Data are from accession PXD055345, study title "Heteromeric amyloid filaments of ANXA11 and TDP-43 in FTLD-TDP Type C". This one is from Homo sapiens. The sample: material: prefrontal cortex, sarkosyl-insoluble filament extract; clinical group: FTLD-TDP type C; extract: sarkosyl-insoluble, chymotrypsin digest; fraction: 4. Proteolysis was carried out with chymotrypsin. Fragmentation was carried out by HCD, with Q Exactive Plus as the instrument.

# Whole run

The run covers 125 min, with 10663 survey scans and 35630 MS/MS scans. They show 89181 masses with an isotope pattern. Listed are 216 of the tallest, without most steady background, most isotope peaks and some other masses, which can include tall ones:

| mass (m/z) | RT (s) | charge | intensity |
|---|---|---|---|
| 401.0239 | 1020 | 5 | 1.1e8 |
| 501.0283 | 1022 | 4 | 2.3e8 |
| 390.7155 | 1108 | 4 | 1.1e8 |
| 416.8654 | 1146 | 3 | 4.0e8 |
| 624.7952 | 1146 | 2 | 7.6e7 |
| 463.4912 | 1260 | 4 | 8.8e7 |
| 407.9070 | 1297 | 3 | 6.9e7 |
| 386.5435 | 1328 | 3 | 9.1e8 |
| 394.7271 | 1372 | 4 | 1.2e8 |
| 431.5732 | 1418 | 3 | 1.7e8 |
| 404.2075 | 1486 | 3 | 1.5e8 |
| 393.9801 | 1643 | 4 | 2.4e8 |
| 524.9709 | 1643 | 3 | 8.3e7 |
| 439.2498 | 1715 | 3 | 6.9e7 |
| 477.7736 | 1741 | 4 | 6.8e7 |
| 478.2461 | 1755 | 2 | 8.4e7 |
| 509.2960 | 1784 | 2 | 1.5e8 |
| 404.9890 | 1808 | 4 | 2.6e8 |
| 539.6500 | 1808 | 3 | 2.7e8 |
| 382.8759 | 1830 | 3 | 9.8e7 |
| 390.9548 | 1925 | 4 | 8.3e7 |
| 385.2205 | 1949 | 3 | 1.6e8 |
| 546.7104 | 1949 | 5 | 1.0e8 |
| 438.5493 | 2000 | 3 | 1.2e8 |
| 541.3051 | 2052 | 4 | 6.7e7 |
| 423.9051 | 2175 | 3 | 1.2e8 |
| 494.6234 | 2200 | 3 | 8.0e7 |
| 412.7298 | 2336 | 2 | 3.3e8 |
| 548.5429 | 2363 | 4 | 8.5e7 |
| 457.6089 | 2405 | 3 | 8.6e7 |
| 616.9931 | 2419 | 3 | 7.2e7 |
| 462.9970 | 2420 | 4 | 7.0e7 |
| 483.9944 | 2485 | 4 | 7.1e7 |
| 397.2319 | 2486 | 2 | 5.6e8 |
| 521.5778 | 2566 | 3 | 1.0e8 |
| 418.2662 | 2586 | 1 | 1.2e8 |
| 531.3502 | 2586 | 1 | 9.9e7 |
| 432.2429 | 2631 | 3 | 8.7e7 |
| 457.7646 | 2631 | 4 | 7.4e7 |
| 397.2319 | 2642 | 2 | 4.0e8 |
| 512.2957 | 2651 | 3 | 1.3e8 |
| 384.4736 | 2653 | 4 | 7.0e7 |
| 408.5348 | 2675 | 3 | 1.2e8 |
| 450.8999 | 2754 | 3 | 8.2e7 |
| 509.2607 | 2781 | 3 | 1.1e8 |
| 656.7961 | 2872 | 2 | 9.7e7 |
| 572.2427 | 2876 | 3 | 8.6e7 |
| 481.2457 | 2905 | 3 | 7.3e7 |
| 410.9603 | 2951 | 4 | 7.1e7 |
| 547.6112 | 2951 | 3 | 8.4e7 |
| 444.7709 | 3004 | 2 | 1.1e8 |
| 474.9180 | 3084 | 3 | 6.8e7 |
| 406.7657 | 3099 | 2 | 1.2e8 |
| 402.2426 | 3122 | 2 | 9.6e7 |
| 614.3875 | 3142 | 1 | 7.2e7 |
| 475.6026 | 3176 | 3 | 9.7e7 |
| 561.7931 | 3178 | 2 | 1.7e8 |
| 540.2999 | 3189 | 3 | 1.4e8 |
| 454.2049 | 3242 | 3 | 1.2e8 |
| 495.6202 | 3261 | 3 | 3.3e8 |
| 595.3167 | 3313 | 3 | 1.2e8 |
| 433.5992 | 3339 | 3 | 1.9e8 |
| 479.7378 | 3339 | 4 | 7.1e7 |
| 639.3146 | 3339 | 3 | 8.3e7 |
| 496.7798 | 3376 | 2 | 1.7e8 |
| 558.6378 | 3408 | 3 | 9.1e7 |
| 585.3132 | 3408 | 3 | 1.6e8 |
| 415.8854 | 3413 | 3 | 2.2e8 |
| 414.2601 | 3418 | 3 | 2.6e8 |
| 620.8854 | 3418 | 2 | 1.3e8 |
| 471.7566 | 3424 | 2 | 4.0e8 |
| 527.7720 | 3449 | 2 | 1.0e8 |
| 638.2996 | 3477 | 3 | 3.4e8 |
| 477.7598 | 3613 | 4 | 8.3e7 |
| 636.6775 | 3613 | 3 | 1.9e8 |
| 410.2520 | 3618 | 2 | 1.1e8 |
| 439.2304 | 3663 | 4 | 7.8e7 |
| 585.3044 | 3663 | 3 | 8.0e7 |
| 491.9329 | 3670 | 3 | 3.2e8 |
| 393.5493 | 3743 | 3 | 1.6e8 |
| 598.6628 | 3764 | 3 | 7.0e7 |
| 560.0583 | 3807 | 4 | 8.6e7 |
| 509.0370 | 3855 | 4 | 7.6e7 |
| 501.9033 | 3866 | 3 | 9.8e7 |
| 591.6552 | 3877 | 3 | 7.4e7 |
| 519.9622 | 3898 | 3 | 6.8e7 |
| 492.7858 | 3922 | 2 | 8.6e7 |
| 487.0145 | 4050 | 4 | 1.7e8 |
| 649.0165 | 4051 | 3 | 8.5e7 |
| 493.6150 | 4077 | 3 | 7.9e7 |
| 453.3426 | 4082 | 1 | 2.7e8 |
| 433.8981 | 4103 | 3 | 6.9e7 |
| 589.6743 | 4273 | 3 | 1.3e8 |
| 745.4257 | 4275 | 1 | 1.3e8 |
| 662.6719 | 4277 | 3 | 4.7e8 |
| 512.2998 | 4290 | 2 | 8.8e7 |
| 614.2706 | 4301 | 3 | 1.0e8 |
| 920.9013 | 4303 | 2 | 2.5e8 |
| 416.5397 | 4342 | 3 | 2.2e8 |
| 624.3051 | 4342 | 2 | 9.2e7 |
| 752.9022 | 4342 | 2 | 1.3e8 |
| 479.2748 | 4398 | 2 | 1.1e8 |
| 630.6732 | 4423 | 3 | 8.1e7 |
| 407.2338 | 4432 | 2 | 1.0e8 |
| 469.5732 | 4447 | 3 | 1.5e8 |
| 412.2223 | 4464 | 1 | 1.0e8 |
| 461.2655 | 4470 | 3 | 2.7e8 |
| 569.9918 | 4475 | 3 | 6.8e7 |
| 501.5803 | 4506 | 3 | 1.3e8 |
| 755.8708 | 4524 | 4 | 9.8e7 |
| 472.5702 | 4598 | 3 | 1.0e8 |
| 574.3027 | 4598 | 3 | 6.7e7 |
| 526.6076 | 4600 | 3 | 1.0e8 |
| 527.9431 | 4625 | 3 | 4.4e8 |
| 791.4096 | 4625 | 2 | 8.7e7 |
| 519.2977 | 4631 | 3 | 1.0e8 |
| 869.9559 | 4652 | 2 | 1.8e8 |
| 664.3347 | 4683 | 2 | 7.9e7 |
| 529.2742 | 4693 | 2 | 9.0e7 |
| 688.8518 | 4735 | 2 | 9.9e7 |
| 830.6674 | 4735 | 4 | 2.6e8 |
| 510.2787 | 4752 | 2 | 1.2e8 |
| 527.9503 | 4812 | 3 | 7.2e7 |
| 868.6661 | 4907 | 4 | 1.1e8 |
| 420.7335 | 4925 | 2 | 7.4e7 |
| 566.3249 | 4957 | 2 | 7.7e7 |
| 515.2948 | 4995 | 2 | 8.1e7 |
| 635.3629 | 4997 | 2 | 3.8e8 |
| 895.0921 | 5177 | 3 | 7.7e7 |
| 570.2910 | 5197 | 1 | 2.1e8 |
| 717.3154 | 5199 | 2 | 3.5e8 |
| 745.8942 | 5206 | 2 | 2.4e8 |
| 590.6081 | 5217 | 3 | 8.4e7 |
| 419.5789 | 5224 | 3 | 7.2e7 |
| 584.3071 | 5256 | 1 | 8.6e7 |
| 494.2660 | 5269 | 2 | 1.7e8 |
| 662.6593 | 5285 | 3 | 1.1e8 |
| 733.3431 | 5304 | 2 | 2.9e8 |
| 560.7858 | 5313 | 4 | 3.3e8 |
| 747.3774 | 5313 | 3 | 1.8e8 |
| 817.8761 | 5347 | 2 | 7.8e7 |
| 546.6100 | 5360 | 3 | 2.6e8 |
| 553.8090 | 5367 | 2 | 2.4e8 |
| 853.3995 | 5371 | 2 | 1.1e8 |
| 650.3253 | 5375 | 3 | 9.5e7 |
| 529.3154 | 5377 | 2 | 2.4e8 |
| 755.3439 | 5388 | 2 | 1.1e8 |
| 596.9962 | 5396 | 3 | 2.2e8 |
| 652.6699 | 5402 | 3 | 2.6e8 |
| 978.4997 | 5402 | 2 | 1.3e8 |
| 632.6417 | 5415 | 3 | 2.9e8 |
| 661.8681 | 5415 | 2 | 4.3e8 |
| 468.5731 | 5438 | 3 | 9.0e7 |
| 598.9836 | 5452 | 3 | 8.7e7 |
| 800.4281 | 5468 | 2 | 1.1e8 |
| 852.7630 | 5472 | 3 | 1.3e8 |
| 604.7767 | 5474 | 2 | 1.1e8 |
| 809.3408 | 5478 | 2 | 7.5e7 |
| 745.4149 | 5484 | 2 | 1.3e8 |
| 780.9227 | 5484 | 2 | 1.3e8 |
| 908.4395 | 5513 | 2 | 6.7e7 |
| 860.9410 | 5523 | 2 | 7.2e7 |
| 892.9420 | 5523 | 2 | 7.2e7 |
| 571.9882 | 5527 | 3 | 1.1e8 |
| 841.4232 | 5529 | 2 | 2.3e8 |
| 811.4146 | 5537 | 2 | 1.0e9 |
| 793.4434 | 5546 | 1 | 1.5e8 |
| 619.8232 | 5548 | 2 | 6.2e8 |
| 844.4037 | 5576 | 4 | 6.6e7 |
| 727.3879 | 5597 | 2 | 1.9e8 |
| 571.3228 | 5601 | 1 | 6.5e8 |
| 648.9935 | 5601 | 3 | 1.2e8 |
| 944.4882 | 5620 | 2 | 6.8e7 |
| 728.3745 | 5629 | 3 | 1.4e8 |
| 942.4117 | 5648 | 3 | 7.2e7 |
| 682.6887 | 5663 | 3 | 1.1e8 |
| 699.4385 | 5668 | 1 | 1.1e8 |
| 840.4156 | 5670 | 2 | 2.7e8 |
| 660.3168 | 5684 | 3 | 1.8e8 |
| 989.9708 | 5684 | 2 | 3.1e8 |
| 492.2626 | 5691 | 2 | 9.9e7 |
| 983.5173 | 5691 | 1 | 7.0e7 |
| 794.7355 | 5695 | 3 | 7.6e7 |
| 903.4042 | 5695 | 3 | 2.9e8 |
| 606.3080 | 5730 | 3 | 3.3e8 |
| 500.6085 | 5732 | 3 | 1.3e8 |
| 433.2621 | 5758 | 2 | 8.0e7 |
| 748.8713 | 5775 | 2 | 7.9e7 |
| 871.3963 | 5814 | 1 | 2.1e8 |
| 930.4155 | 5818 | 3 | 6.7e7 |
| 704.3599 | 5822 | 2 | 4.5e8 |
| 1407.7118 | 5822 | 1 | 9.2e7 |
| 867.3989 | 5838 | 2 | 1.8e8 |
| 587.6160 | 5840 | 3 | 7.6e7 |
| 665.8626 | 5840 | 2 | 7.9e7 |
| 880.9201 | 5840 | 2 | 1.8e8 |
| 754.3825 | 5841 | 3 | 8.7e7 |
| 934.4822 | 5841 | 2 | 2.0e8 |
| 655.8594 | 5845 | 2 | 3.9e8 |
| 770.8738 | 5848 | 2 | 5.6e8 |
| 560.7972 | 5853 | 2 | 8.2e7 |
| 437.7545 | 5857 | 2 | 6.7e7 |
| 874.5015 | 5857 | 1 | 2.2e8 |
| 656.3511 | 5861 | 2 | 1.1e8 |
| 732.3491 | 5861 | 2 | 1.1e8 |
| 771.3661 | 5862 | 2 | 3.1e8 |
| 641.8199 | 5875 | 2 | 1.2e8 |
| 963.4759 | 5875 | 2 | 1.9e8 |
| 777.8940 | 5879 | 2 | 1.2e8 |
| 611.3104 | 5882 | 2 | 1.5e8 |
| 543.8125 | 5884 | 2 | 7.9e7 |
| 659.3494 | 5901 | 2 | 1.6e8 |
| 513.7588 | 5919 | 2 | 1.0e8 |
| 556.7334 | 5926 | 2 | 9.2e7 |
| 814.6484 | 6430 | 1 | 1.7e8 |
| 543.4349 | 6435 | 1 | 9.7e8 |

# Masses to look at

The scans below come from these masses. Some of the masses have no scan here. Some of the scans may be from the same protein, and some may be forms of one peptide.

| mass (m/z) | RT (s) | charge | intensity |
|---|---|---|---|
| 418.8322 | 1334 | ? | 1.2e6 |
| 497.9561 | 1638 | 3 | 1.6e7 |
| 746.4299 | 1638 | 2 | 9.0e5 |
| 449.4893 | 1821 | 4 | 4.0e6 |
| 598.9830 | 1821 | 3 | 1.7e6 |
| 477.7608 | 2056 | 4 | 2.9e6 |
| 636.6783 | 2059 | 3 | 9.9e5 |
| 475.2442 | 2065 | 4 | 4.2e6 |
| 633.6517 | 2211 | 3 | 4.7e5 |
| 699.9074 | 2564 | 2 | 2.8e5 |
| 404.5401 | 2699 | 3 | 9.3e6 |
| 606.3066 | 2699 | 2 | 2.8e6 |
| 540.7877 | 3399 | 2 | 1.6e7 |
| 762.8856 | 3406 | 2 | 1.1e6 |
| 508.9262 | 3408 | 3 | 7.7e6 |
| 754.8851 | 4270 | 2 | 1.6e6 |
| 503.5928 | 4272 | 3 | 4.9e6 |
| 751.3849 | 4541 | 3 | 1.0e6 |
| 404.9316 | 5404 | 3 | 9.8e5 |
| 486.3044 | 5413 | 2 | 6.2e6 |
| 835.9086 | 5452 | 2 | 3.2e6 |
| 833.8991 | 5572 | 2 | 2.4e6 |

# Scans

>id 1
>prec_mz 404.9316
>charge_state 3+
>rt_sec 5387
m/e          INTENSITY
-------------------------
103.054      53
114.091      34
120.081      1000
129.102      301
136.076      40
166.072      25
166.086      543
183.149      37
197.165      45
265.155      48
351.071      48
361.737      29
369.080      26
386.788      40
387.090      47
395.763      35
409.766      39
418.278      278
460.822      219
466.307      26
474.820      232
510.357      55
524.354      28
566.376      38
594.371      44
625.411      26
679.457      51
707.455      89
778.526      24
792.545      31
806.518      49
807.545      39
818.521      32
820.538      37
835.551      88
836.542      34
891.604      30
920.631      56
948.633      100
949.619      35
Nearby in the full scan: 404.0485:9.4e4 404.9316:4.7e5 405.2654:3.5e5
Ion assignments:
120.08	imm. F
166.09	y1
265.16	y2
361.74	b6++
409.77	b7-NH3++
418.28	b7++
466.31	b8-NH3++
474.82	b8++
524.35	b9++
625.41	b5
818.52	b7-NH3
835.55	b7
948.63	b8
Proposed sequence: KLINRPIIVF (prob. 99%)

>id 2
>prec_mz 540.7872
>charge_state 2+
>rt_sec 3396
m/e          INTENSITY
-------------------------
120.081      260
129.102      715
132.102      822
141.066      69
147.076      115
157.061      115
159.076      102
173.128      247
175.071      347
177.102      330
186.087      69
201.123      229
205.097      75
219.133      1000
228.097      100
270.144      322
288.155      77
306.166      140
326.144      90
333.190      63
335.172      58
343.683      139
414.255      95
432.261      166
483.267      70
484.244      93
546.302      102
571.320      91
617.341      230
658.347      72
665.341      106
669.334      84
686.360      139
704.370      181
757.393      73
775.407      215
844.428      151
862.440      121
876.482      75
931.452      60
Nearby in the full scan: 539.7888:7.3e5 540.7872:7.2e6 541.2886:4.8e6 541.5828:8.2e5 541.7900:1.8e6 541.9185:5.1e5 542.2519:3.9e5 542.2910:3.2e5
Ion assignments:
120.08	imm. F
132.10	y1
141.07	internal AS-H2O
147.08	internal SS-CO
157.06	internal SS-H2O
159.08	internal AS
175.07	internal SS
177.10	a2
186.09	internal NA
201.12	y2-H2O
205.10	b2
219.13	y2
288.16	y3-H2O
306.17	y3
333.19	b3
343.68	b7-H2O++
432.26	b4
546.30	b5
617.34	b6
686.36	b7-H2O
704.37	b7
757.39	b8-H2O
775.41	b8
844.43	b9-H2O
862.44	b9
876.48	y9
931.45	b10-H2O
Proposed sequence: GFKVNASASSL (prob. 99%)

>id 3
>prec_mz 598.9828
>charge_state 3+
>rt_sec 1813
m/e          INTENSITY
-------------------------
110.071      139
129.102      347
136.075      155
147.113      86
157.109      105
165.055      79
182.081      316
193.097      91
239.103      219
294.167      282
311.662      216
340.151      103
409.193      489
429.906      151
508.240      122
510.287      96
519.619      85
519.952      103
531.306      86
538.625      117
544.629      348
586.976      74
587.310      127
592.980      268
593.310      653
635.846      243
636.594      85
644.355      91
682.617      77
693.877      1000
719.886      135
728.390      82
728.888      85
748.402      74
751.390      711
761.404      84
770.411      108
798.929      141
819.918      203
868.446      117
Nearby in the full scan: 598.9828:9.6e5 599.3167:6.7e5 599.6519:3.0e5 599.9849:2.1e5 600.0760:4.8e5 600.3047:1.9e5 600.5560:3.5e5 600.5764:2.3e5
Ion assignments:
110.07	imm. H
136.08	imm. Y
182.08	y1
239.10	y2
294.17	b2
311.66	b5++
340.15	y3
409.19	b3
508.24	y5
531.31	b9++
587.31	y11++
592.98	parent-H2O+++
593.31	parent-NH3+++
635.85	b11-NH3++
644.36	b11++
693.88	y13++
719.89	b13-NH3++
751.39	y14++
770.41	b14-NH3++
819.92	y15++
Proposed sequence: RHDGRLVARPEPATGY (prob. 99%)

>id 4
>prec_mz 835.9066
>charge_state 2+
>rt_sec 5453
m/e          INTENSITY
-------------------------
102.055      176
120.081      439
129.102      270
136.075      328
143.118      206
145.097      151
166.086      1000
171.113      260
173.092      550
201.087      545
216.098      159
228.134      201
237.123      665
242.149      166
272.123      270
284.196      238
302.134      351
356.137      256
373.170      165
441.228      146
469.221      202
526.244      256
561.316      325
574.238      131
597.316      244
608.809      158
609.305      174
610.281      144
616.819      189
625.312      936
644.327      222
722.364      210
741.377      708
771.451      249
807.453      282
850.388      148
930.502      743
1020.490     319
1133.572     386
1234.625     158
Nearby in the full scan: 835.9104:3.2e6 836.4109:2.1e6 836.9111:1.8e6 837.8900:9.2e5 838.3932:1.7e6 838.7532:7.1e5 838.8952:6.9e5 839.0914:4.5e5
Ion assignments:
102.06	imm. E
120.08	imm. F
136.08	imm. Y
143.12	a2
166.09	y1
171.11	b2
237.12	y2
272.12	internal AEA
284.20	b3
302.13	internal TAE
373.17	internal TAEA
608.81	b11-H2O++
609.31	b11-NH3++
644.33	b12-H2O++
1020.49	b9
1133.57	b10
1234.63	b11
Proposed sequence: GLINC[Carbamidomethyl]GNKYLTAEAF (prob. 90%)

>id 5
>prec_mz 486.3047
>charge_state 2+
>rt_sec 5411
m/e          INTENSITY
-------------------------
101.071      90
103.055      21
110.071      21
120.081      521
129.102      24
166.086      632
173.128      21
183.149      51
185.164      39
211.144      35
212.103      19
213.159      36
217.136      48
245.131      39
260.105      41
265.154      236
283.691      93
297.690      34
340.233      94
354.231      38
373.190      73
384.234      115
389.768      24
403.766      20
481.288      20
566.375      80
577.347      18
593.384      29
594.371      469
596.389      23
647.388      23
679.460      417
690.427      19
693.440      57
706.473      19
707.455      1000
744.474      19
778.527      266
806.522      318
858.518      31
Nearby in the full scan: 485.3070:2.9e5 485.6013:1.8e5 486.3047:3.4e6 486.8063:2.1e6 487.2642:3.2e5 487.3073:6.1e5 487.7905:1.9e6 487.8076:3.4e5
Relative to scan 1, this peptide measures about 241.18 Da lighter. Shared peaks include that scan's y1 and y2. Moved by the same mass, divided by the ion's charge: scan 1's b5 to 384.23 (b3 here), b7 to 594.37 (b5 here), b7++ to 297.69 (b5++ here), b8 to 707.46 (b6 here), b8++ to 354.23 (b6++ here).
Ion assignments:
120.08	imm. F
166.09	y1
183.15	internal PI-CO
185.16	internal IV-CO
211.14	internal PI
213.16	internal IV
265.15	y2
297.69	b5++
354.23	b6++
384.23	b3
403.77	b7++
481.29	b4
566.38	a5
577.35	b5-NH3
594.37	b5
679.46	a6
690.43	b6-NH3
707.46	b6
744.47	y6
778.53	a7
806.52	b7
858.52	y7
Proposed sequence: INRPIIVF (prob. 99%)

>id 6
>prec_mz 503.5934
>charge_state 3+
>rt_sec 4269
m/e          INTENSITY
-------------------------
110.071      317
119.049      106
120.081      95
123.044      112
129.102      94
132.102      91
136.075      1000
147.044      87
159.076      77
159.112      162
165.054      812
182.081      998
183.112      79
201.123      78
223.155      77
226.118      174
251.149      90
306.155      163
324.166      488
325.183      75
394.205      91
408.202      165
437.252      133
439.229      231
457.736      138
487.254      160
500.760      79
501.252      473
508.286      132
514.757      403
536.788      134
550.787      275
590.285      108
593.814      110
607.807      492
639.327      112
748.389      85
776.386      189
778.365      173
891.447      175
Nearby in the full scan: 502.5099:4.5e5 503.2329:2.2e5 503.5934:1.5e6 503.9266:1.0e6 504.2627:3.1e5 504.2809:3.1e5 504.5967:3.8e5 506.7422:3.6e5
Ion assignments:
110.07	imm. H
136.08	imm. Y
159.11	a2
182.08	y1
223.16	internal HI-CO
226.12	internal PQ
251.15	internal HI
306.16	b3-H2O
324.17	b3
325.18	internal PQV
437.25	b4
439.23	internal PQVN
501.25	b9++
508.29	b5
550.79	b10++
607.81	b11++
639.33	b6
748.39	a7
776.39	b7
Proposed sequence: SVHIAMHPQVNIY (prob. 99%)

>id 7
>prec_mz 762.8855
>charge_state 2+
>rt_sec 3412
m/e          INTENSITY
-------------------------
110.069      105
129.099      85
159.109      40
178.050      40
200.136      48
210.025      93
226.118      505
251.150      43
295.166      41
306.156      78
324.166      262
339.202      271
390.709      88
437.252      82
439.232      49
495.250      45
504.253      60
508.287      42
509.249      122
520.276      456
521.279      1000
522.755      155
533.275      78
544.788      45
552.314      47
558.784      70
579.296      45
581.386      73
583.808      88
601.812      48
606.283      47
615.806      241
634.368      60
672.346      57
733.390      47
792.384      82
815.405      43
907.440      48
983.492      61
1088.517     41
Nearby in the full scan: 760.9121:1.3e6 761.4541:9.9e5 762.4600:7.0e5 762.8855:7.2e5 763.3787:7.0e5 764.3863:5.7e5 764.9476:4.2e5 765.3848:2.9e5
Compared with scan 6, this peptide measures about 16.00 Da heavier. Shared peaks include that scan's b3, b4 and b5. Shifted by that mass, divided by the ion's charge: that scan's b7 to 792.38, b9++ to 509.25, b10++ to 558.78, b11++ to 615.81.
Ion assignments:
110.07	imm. H
295.17	y2
306.16	b3-H2O
324.17	b3
437.25	b4
439.23	internal PQVN
508.29	b5
509.25	b9++
552.31	internal PQVNI
558.78	b10++
615.81	b11++
672.35	b12++
733.39	y6
792.38	b7
1088.52	y9
Proposed sequence: SVHIAM[Oxidation]HPQVNIY (prob. 99%)

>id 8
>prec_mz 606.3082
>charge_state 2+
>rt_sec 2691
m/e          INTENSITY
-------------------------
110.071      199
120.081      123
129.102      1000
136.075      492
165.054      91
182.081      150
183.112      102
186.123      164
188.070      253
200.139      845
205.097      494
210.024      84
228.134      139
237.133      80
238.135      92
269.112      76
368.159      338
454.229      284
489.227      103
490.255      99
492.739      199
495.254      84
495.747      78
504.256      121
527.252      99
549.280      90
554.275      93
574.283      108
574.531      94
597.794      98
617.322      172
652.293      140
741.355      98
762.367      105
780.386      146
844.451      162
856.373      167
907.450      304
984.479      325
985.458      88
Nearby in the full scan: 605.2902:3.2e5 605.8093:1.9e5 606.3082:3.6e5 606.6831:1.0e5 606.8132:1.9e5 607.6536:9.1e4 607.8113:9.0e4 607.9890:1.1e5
Ion assignments:
136.08	imm. Y
186.12	internal GK
200.14	a2
205.10	y1
228.13	b2
368.16	y2
454.23	b4-NH3
492.74	y8++
495.25	b9-H2O++
495.75	b9-NH3++
504.26	b9++
549.28	y9++
597.79	parent-NH3++
741.36	y6
844.45	b8
856.37	y7
984.48	y8
Proposed sequence: NIKDSTGKYW (prob. 99%)

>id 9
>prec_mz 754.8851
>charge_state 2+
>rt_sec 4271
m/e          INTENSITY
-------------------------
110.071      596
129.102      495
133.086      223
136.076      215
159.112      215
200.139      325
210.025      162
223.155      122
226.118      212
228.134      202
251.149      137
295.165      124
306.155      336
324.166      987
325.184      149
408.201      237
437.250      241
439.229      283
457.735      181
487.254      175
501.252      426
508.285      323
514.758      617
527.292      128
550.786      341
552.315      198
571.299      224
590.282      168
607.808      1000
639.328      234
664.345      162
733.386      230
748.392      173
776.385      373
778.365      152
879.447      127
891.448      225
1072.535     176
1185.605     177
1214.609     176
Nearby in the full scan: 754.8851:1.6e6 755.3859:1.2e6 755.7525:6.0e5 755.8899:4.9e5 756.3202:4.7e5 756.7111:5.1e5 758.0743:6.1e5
The same neutral mass as scan 6, in a different charge state and at about the same time. Recurring here: that scan's b3, b4, b5, b6, b7, b9++, b10++ and b11++.
Ion assignments:
110.07	imm. H
136.08	imm. Y
159.11	a2
200.14	internal QV-CO
223.16	internal HI-CO
226.12	internal PQ
228.13	internal QV
251.15	internal HI
295.17	y2
306.16	b3-H2O
324.17	b3
325.18	internal PQV
437.25	b4
439.23	internal PQVN
501.25	b9++
508.29	b5
550.79	b10++
552.32	internal PQVNI
607.81	b11++
639.33	b6
664.35	b12++
733.39	y6
748.39	a7
776.39	b7
1185.61	y10
1214.61	b11
Proposed sequence: SVHIAMHPQVNIY (prob. 99%)

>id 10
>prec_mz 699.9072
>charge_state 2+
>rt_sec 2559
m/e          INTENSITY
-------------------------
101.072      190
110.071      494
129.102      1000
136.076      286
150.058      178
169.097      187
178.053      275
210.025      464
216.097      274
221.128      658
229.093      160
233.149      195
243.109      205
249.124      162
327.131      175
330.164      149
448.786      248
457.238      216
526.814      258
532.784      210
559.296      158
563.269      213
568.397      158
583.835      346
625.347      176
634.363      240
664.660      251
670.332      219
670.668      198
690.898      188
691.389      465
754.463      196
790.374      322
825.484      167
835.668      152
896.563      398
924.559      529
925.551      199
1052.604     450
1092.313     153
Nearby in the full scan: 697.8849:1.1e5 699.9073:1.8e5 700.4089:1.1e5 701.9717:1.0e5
Ion assignments:
101.07	imm. Q
233.15	y2
330.16	y3-NH3
457.24	y4-H2O
526.81	b10++
568.40	b5
583.84	b11++
625.35	b12-H2O++
634.36	b12++
690.90	parent-H2O++
691.39	parent-NH3++
754.46	b7
825.48	b8
896.56	a9
924.56	b9
1052.60	b10
Proposed sequence: IARKVGEAVQNTL (prob. 98%)

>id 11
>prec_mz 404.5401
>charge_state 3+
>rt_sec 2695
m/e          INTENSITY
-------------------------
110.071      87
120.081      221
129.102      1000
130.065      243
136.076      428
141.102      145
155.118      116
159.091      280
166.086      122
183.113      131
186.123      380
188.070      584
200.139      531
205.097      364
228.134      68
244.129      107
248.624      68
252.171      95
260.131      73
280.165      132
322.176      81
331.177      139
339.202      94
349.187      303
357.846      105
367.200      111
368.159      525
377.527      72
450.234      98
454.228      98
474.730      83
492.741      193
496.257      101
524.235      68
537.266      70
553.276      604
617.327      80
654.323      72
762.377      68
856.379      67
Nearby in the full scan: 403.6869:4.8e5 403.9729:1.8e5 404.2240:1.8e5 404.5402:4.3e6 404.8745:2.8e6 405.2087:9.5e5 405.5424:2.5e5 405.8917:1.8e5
Same neutral mass as scan 8, at another charge and at about the same time. Shared peaks include that scan's b2, y1, y2, y7 and y8++.
Ion assignments:
136.08	imm. Y
159.09	imm. W
186.12	internal GK
200.14	a2
205.10	y1
228.13	b2
244.13	internal KD
339.20	b3-NH3
349.19	internal GKY
368.16	y2
450.23	internal TGKY
454.23	b4-NH3
492.74	y8++
496.26	y3
553.28	y4
654.32	y5
856.38	y7
Proposed sequence: NIKDSTGKYW (prob. 99%)

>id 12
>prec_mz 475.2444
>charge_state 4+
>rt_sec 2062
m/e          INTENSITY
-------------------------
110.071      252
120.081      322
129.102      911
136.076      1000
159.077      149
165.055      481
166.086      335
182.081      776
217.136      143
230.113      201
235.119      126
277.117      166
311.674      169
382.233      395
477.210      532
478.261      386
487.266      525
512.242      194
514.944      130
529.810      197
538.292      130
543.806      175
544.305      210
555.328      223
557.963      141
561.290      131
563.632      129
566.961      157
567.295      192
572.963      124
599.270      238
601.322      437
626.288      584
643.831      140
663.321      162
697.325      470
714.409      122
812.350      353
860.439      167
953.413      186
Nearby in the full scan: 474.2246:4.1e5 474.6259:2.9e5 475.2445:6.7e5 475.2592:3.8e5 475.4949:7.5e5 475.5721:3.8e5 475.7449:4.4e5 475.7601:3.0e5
Ion assignments:
136.08	imm. Y
159.08	internal TG
182.08	y1
235.12	b4-H2O++
478.26	b9-H2O++
487.27	b9++
512.24	y4
514.94	b14+++
543.81	b10++
544.31	internal C[Carbamidomethyl]RKV
572.96	b16+++
601.32	b11++
626.29	y5
697.33	y6
714.41	b6
812.35	y7
Proposed sequence: IGC[Carbamidomethyl]RKVTGTLDANRSSY (prob. 99%)

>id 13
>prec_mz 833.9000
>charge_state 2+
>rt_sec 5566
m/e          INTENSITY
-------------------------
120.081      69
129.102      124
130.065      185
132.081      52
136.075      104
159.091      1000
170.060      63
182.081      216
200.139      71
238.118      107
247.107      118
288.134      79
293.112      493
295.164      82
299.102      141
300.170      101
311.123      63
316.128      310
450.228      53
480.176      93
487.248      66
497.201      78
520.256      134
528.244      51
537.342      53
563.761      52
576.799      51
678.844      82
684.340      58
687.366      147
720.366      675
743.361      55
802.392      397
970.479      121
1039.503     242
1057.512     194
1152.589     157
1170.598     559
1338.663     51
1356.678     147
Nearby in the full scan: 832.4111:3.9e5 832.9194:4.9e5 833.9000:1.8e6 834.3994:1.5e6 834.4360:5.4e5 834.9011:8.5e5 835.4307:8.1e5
Ion assignments:
136.08	imm. Y
159.09	imm. W
182.08	y1
200.14	b2
288.13	internal WE-CO
293.11	y2-H2O
300.17	internal LW
311.12	y2
316.13	internal WE
450.23	b9++
487.25	b5
497.20	y3
520.26	b11-H2O++
576.80	b12-H2O++
678.84	b13++
687.37	b7
743.36	b14++
802.39	b8
970.48	b10
1039.50	b11-H2O
1057.51	b11
1152.59	b12-H2O
1170.60	b12
1338.66	b13-H2O
1356.68	b13
Proposed sequence: KASAETVDPASLWEY (prob. 99%)

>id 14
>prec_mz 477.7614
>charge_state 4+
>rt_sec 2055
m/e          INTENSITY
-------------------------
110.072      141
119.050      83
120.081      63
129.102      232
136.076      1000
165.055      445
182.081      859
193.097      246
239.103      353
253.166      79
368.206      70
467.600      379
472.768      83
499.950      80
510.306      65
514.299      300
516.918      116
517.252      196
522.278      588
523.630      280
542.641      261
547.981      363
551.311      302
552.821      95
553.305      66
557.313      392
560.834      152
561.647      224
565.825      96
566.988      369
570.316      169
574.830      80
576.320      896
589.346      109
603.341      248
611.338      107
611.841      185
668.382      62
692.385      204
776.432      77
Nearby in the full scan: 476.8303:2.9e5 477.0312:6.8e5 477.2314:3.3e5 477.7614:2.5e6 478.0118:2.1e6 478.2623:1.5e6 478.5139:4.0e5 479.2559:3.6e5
Against scan 3, this peptide measures about 113.09 Da heavier. Shared peaks include that scan's y1 and y2. Shifted by that mass, divided by the ion's charge: that scan's b3 to 522.28 (b4 here), b5++ to 368.21 (b6++ here).
Ion assignments:
110.07	imm. H
136.08	imm. Y
182.08	y1
239.10	y2
253.17	b2-NH3
368.21	b6++
467.60	b12+++
499.95	b13+++
522.28	b4
523.63	b14+++
557.31	b15+++
576.32	b16+++
692.39	b12-NH3++
776.43	b14-NH3++
Proposed sequence: LRHDGRLVARPEPATGY (prob. 90%)

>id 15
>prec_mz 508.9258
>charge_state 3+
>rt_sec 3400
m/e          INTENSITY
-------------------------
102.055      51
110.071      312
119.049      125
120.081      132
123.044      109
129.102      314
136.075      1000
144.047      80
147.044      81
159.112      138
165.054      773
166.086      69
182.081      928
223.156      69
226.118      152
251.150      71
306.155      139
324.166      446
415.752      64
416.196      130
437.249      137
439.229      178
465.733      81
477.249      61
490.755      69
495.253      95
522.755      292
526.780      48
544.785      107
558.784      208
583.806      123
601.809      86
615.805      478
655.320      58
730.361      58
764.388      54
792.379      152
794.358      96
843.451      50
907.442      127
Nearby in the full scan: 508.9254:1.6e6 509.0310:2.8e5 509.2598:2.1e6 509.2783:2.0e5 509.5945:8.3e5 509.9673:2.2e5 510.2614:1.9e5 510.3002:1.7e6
The same neutral mass as scan 7, at another charge and at about the same time. Shared peaks include scan 7's b3, b4, b7, b10++ and b11++.
Ion assignments:
110.07	imm. H
136.08	imm. Y
159.11	a2
182.08	y1
223.16	internal HI-CO
226.12	internal PQ
251.15	internal HI
306.16	b3-H2O
324.17	b3
437.25	b4
439.23	internal PQVN
558.78	b10++
615.81	b11++
655.32	b6
764.39	a7
792.38	b7
Proposed sequence: SVHIAM[Oxidation]HPQVNIY (prob. 99%)

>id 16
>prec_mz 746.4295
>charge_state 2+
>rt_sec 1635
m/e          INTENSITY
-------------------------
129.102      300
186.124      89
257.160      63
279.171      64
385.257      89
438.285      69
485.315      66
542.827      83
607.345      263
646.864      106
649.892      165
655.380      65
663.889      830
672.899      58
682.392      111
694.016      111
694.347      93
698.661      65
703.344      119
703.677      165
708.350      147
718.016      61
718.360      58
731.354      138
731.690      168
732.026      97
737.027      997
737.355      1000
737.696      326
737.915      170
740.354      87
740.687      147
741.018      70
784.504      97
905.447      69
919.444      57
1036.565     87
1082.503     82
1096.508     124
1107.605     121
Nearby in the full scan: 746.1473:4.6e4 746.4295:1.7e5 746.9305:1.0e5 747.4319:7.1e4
Ion assignments:
257.16	b3
279.17	y2
385.26	b4
438.29	b5-H2O
485.32	b10++
542.83	b11++
607.35	b12++
646.86	y12++
655.38	b13-NH3++
663.89	b13++
682.39	y13++
708.35	y6
737.92	parent-NH3++
784.50	b8
1036.57	y9
1107.61	y10
Proposed sequence: KAGKATKVGKDELF (prob. 99%)

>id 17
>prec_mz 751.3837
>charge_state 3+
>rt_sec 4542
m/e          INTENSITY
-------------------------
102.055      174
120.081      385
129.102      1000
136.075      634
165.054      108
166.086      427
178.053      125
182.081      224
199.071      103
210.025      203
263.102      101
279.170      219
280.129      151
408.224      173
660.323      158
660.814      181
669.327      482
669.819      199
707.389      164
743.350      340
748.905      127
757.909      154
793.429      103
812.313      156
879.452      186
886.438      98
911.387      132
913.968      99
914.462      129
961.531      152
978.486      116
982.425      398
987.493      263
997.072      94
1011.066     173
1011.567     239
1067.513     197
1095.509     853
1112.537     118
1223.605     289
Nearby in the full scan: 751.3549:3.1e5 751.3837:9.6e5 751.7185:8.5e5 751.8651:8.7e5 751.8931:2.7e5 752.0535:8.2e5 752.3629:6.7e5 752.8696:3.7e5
Ion assignments:
102.06	imm. E
120.08	imm. F
166.09	y1
279.17	y2
707.39	b14++
748.91	b15-H2O++
757.91	b15++
793.43	b16++
879.45	b18++
913.97	b19-H2O++
914.46	b19-NH3++
978.49	b20-H2O++
987.49	b20++
Proposed sequence: VTSKKNGQLAASVETAGDSELF (prob. 90%)
Likely also present: YFDRDDVALKNF, 2+, precursor 751.87. Ions: y2 280.13, y3 408.22, b7 911.39, b8 982.43, b9 1095.51, b10 1223.61

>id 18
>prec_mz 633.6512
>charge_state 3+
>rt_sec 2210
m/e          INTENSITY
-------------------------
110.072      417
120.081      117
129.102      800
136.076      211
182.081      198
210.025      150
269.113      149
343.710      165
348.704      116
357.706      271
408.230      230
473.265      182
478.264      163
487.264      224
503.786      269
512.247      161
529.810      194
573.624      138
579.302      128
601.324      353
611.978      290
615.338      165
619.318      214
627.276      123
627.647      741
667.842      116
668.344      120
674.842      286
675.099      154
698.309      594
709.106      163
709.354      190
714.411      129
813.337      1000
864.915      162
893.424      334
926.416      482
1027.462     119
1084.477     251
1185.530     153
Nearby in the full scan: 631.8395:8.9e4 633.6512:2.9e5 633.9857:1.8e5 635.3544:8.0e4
Against scan 12, the neutral mass is about 0.98 Da heavier. The peaks in common include that scan's b6, b9++, b11++, y1 and y4. Shifted by that mass: that scan's y5 to 627.28, y6 to 698.31, y7 to 813.34.
Ion assignments:
136.08	imm. Y
182.08	y1
269.11	y2
348.70	b6-H2O++
357.71	b6++
408.23	b7++
478.26	b9-H2O++
487.26	b9++
512.25	y4
601.32	b11++
615.34	b5
627.28	y5
627.65	parent-H2O+++
698.31	y6
714.41	b6
813.34	y7
864.92	y15++
893.42	y16++
926.42	y8
1027.46	y9
1084.48	y10
1185.53	y11
Proposed sequence: IGC[Carbamidomethyl]RKVTGTLDAN[Deamidated]RSSY (prob. 99%)

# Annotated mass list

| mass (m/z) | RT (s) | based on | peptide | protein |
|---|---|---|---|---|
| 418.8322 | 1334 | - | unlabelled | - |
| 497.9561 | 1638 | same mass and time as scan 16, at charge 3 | KAGKATKVGKDELF | FSCN1 |
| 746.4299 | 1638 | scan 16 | KAGKATKVGKDELF | FSCN1 |
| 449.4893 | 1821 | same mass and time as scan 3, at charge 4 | RHDGRLVARPEPATGY | FSCN1 |
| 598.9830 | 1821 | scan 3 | RHDGRLVARPEPATGY | FSCN1 |
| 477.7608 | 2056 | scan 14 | LRHDGRLVARPEPATGY | FSCN1 |
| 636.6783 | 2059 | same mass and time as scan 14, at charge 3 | LRHDGRLVARPEPATGY | FSCN1 |
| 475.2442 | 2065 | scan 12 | IGC[Carbamidomethyl]RKVTGTLDANRSSY | FSCN1 |
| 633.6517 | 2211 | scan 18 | IGC[Carbamidomethyl]RKVTGTLDAN[Deamidated]RSSY | FSCN1 |
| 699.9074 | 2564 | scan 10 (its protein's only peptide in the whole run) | IARKVGEAVQNTL | ZFYVE1 (rests on one peptide) |
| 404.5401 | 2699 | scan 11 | NIKDSTGKYW | FSCN1 |
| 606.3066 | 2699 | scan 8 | NIKDSTGKYW | FSCN1 |
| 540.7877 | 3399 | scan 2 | GFKVNASASSL | FSCN1 |
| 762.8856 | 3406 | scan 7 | SVHIAM[Oxidation]HPQVNIY | FSCN1 |
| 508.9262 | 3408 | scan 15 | SVHIAM[Oxidation]HPQVNIY | FSCN1 |
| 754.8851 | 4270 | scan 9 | SVHIAMHPQVNIY | FSCN1 |
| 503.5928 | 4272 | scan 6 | SVHIAMHPQVNIY | FSCN1 |
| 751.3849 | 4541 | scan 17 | VTSKKNGQLAASVETAGDSELF | FSCN1 |
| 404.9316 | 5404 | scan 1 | KLINRPIIVF | FSCN1 |
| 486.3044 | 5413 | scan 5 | INRPIIVF | FSCN1 |
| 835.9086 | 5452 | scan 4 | GLINC[Carbamidomethyl]GNKYLTAEAF | FSCN1 |
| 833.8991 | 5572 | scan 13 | KASAETVDPASLWEY | FSCN1 |

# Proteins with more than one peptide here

- Scans 1, 2, 3, 4, 5, 6, 7, 8, 9, 11, 12, 13, 14, 15, 16, 17 and 18: 12 peptides of Fascin (FSCN1, Q16658). These scans cover residues 15-40, 133-145, 196-212, 241-254, 355-376, 379-388, 395-411, 424-433 and 479-493 of its 493 residues.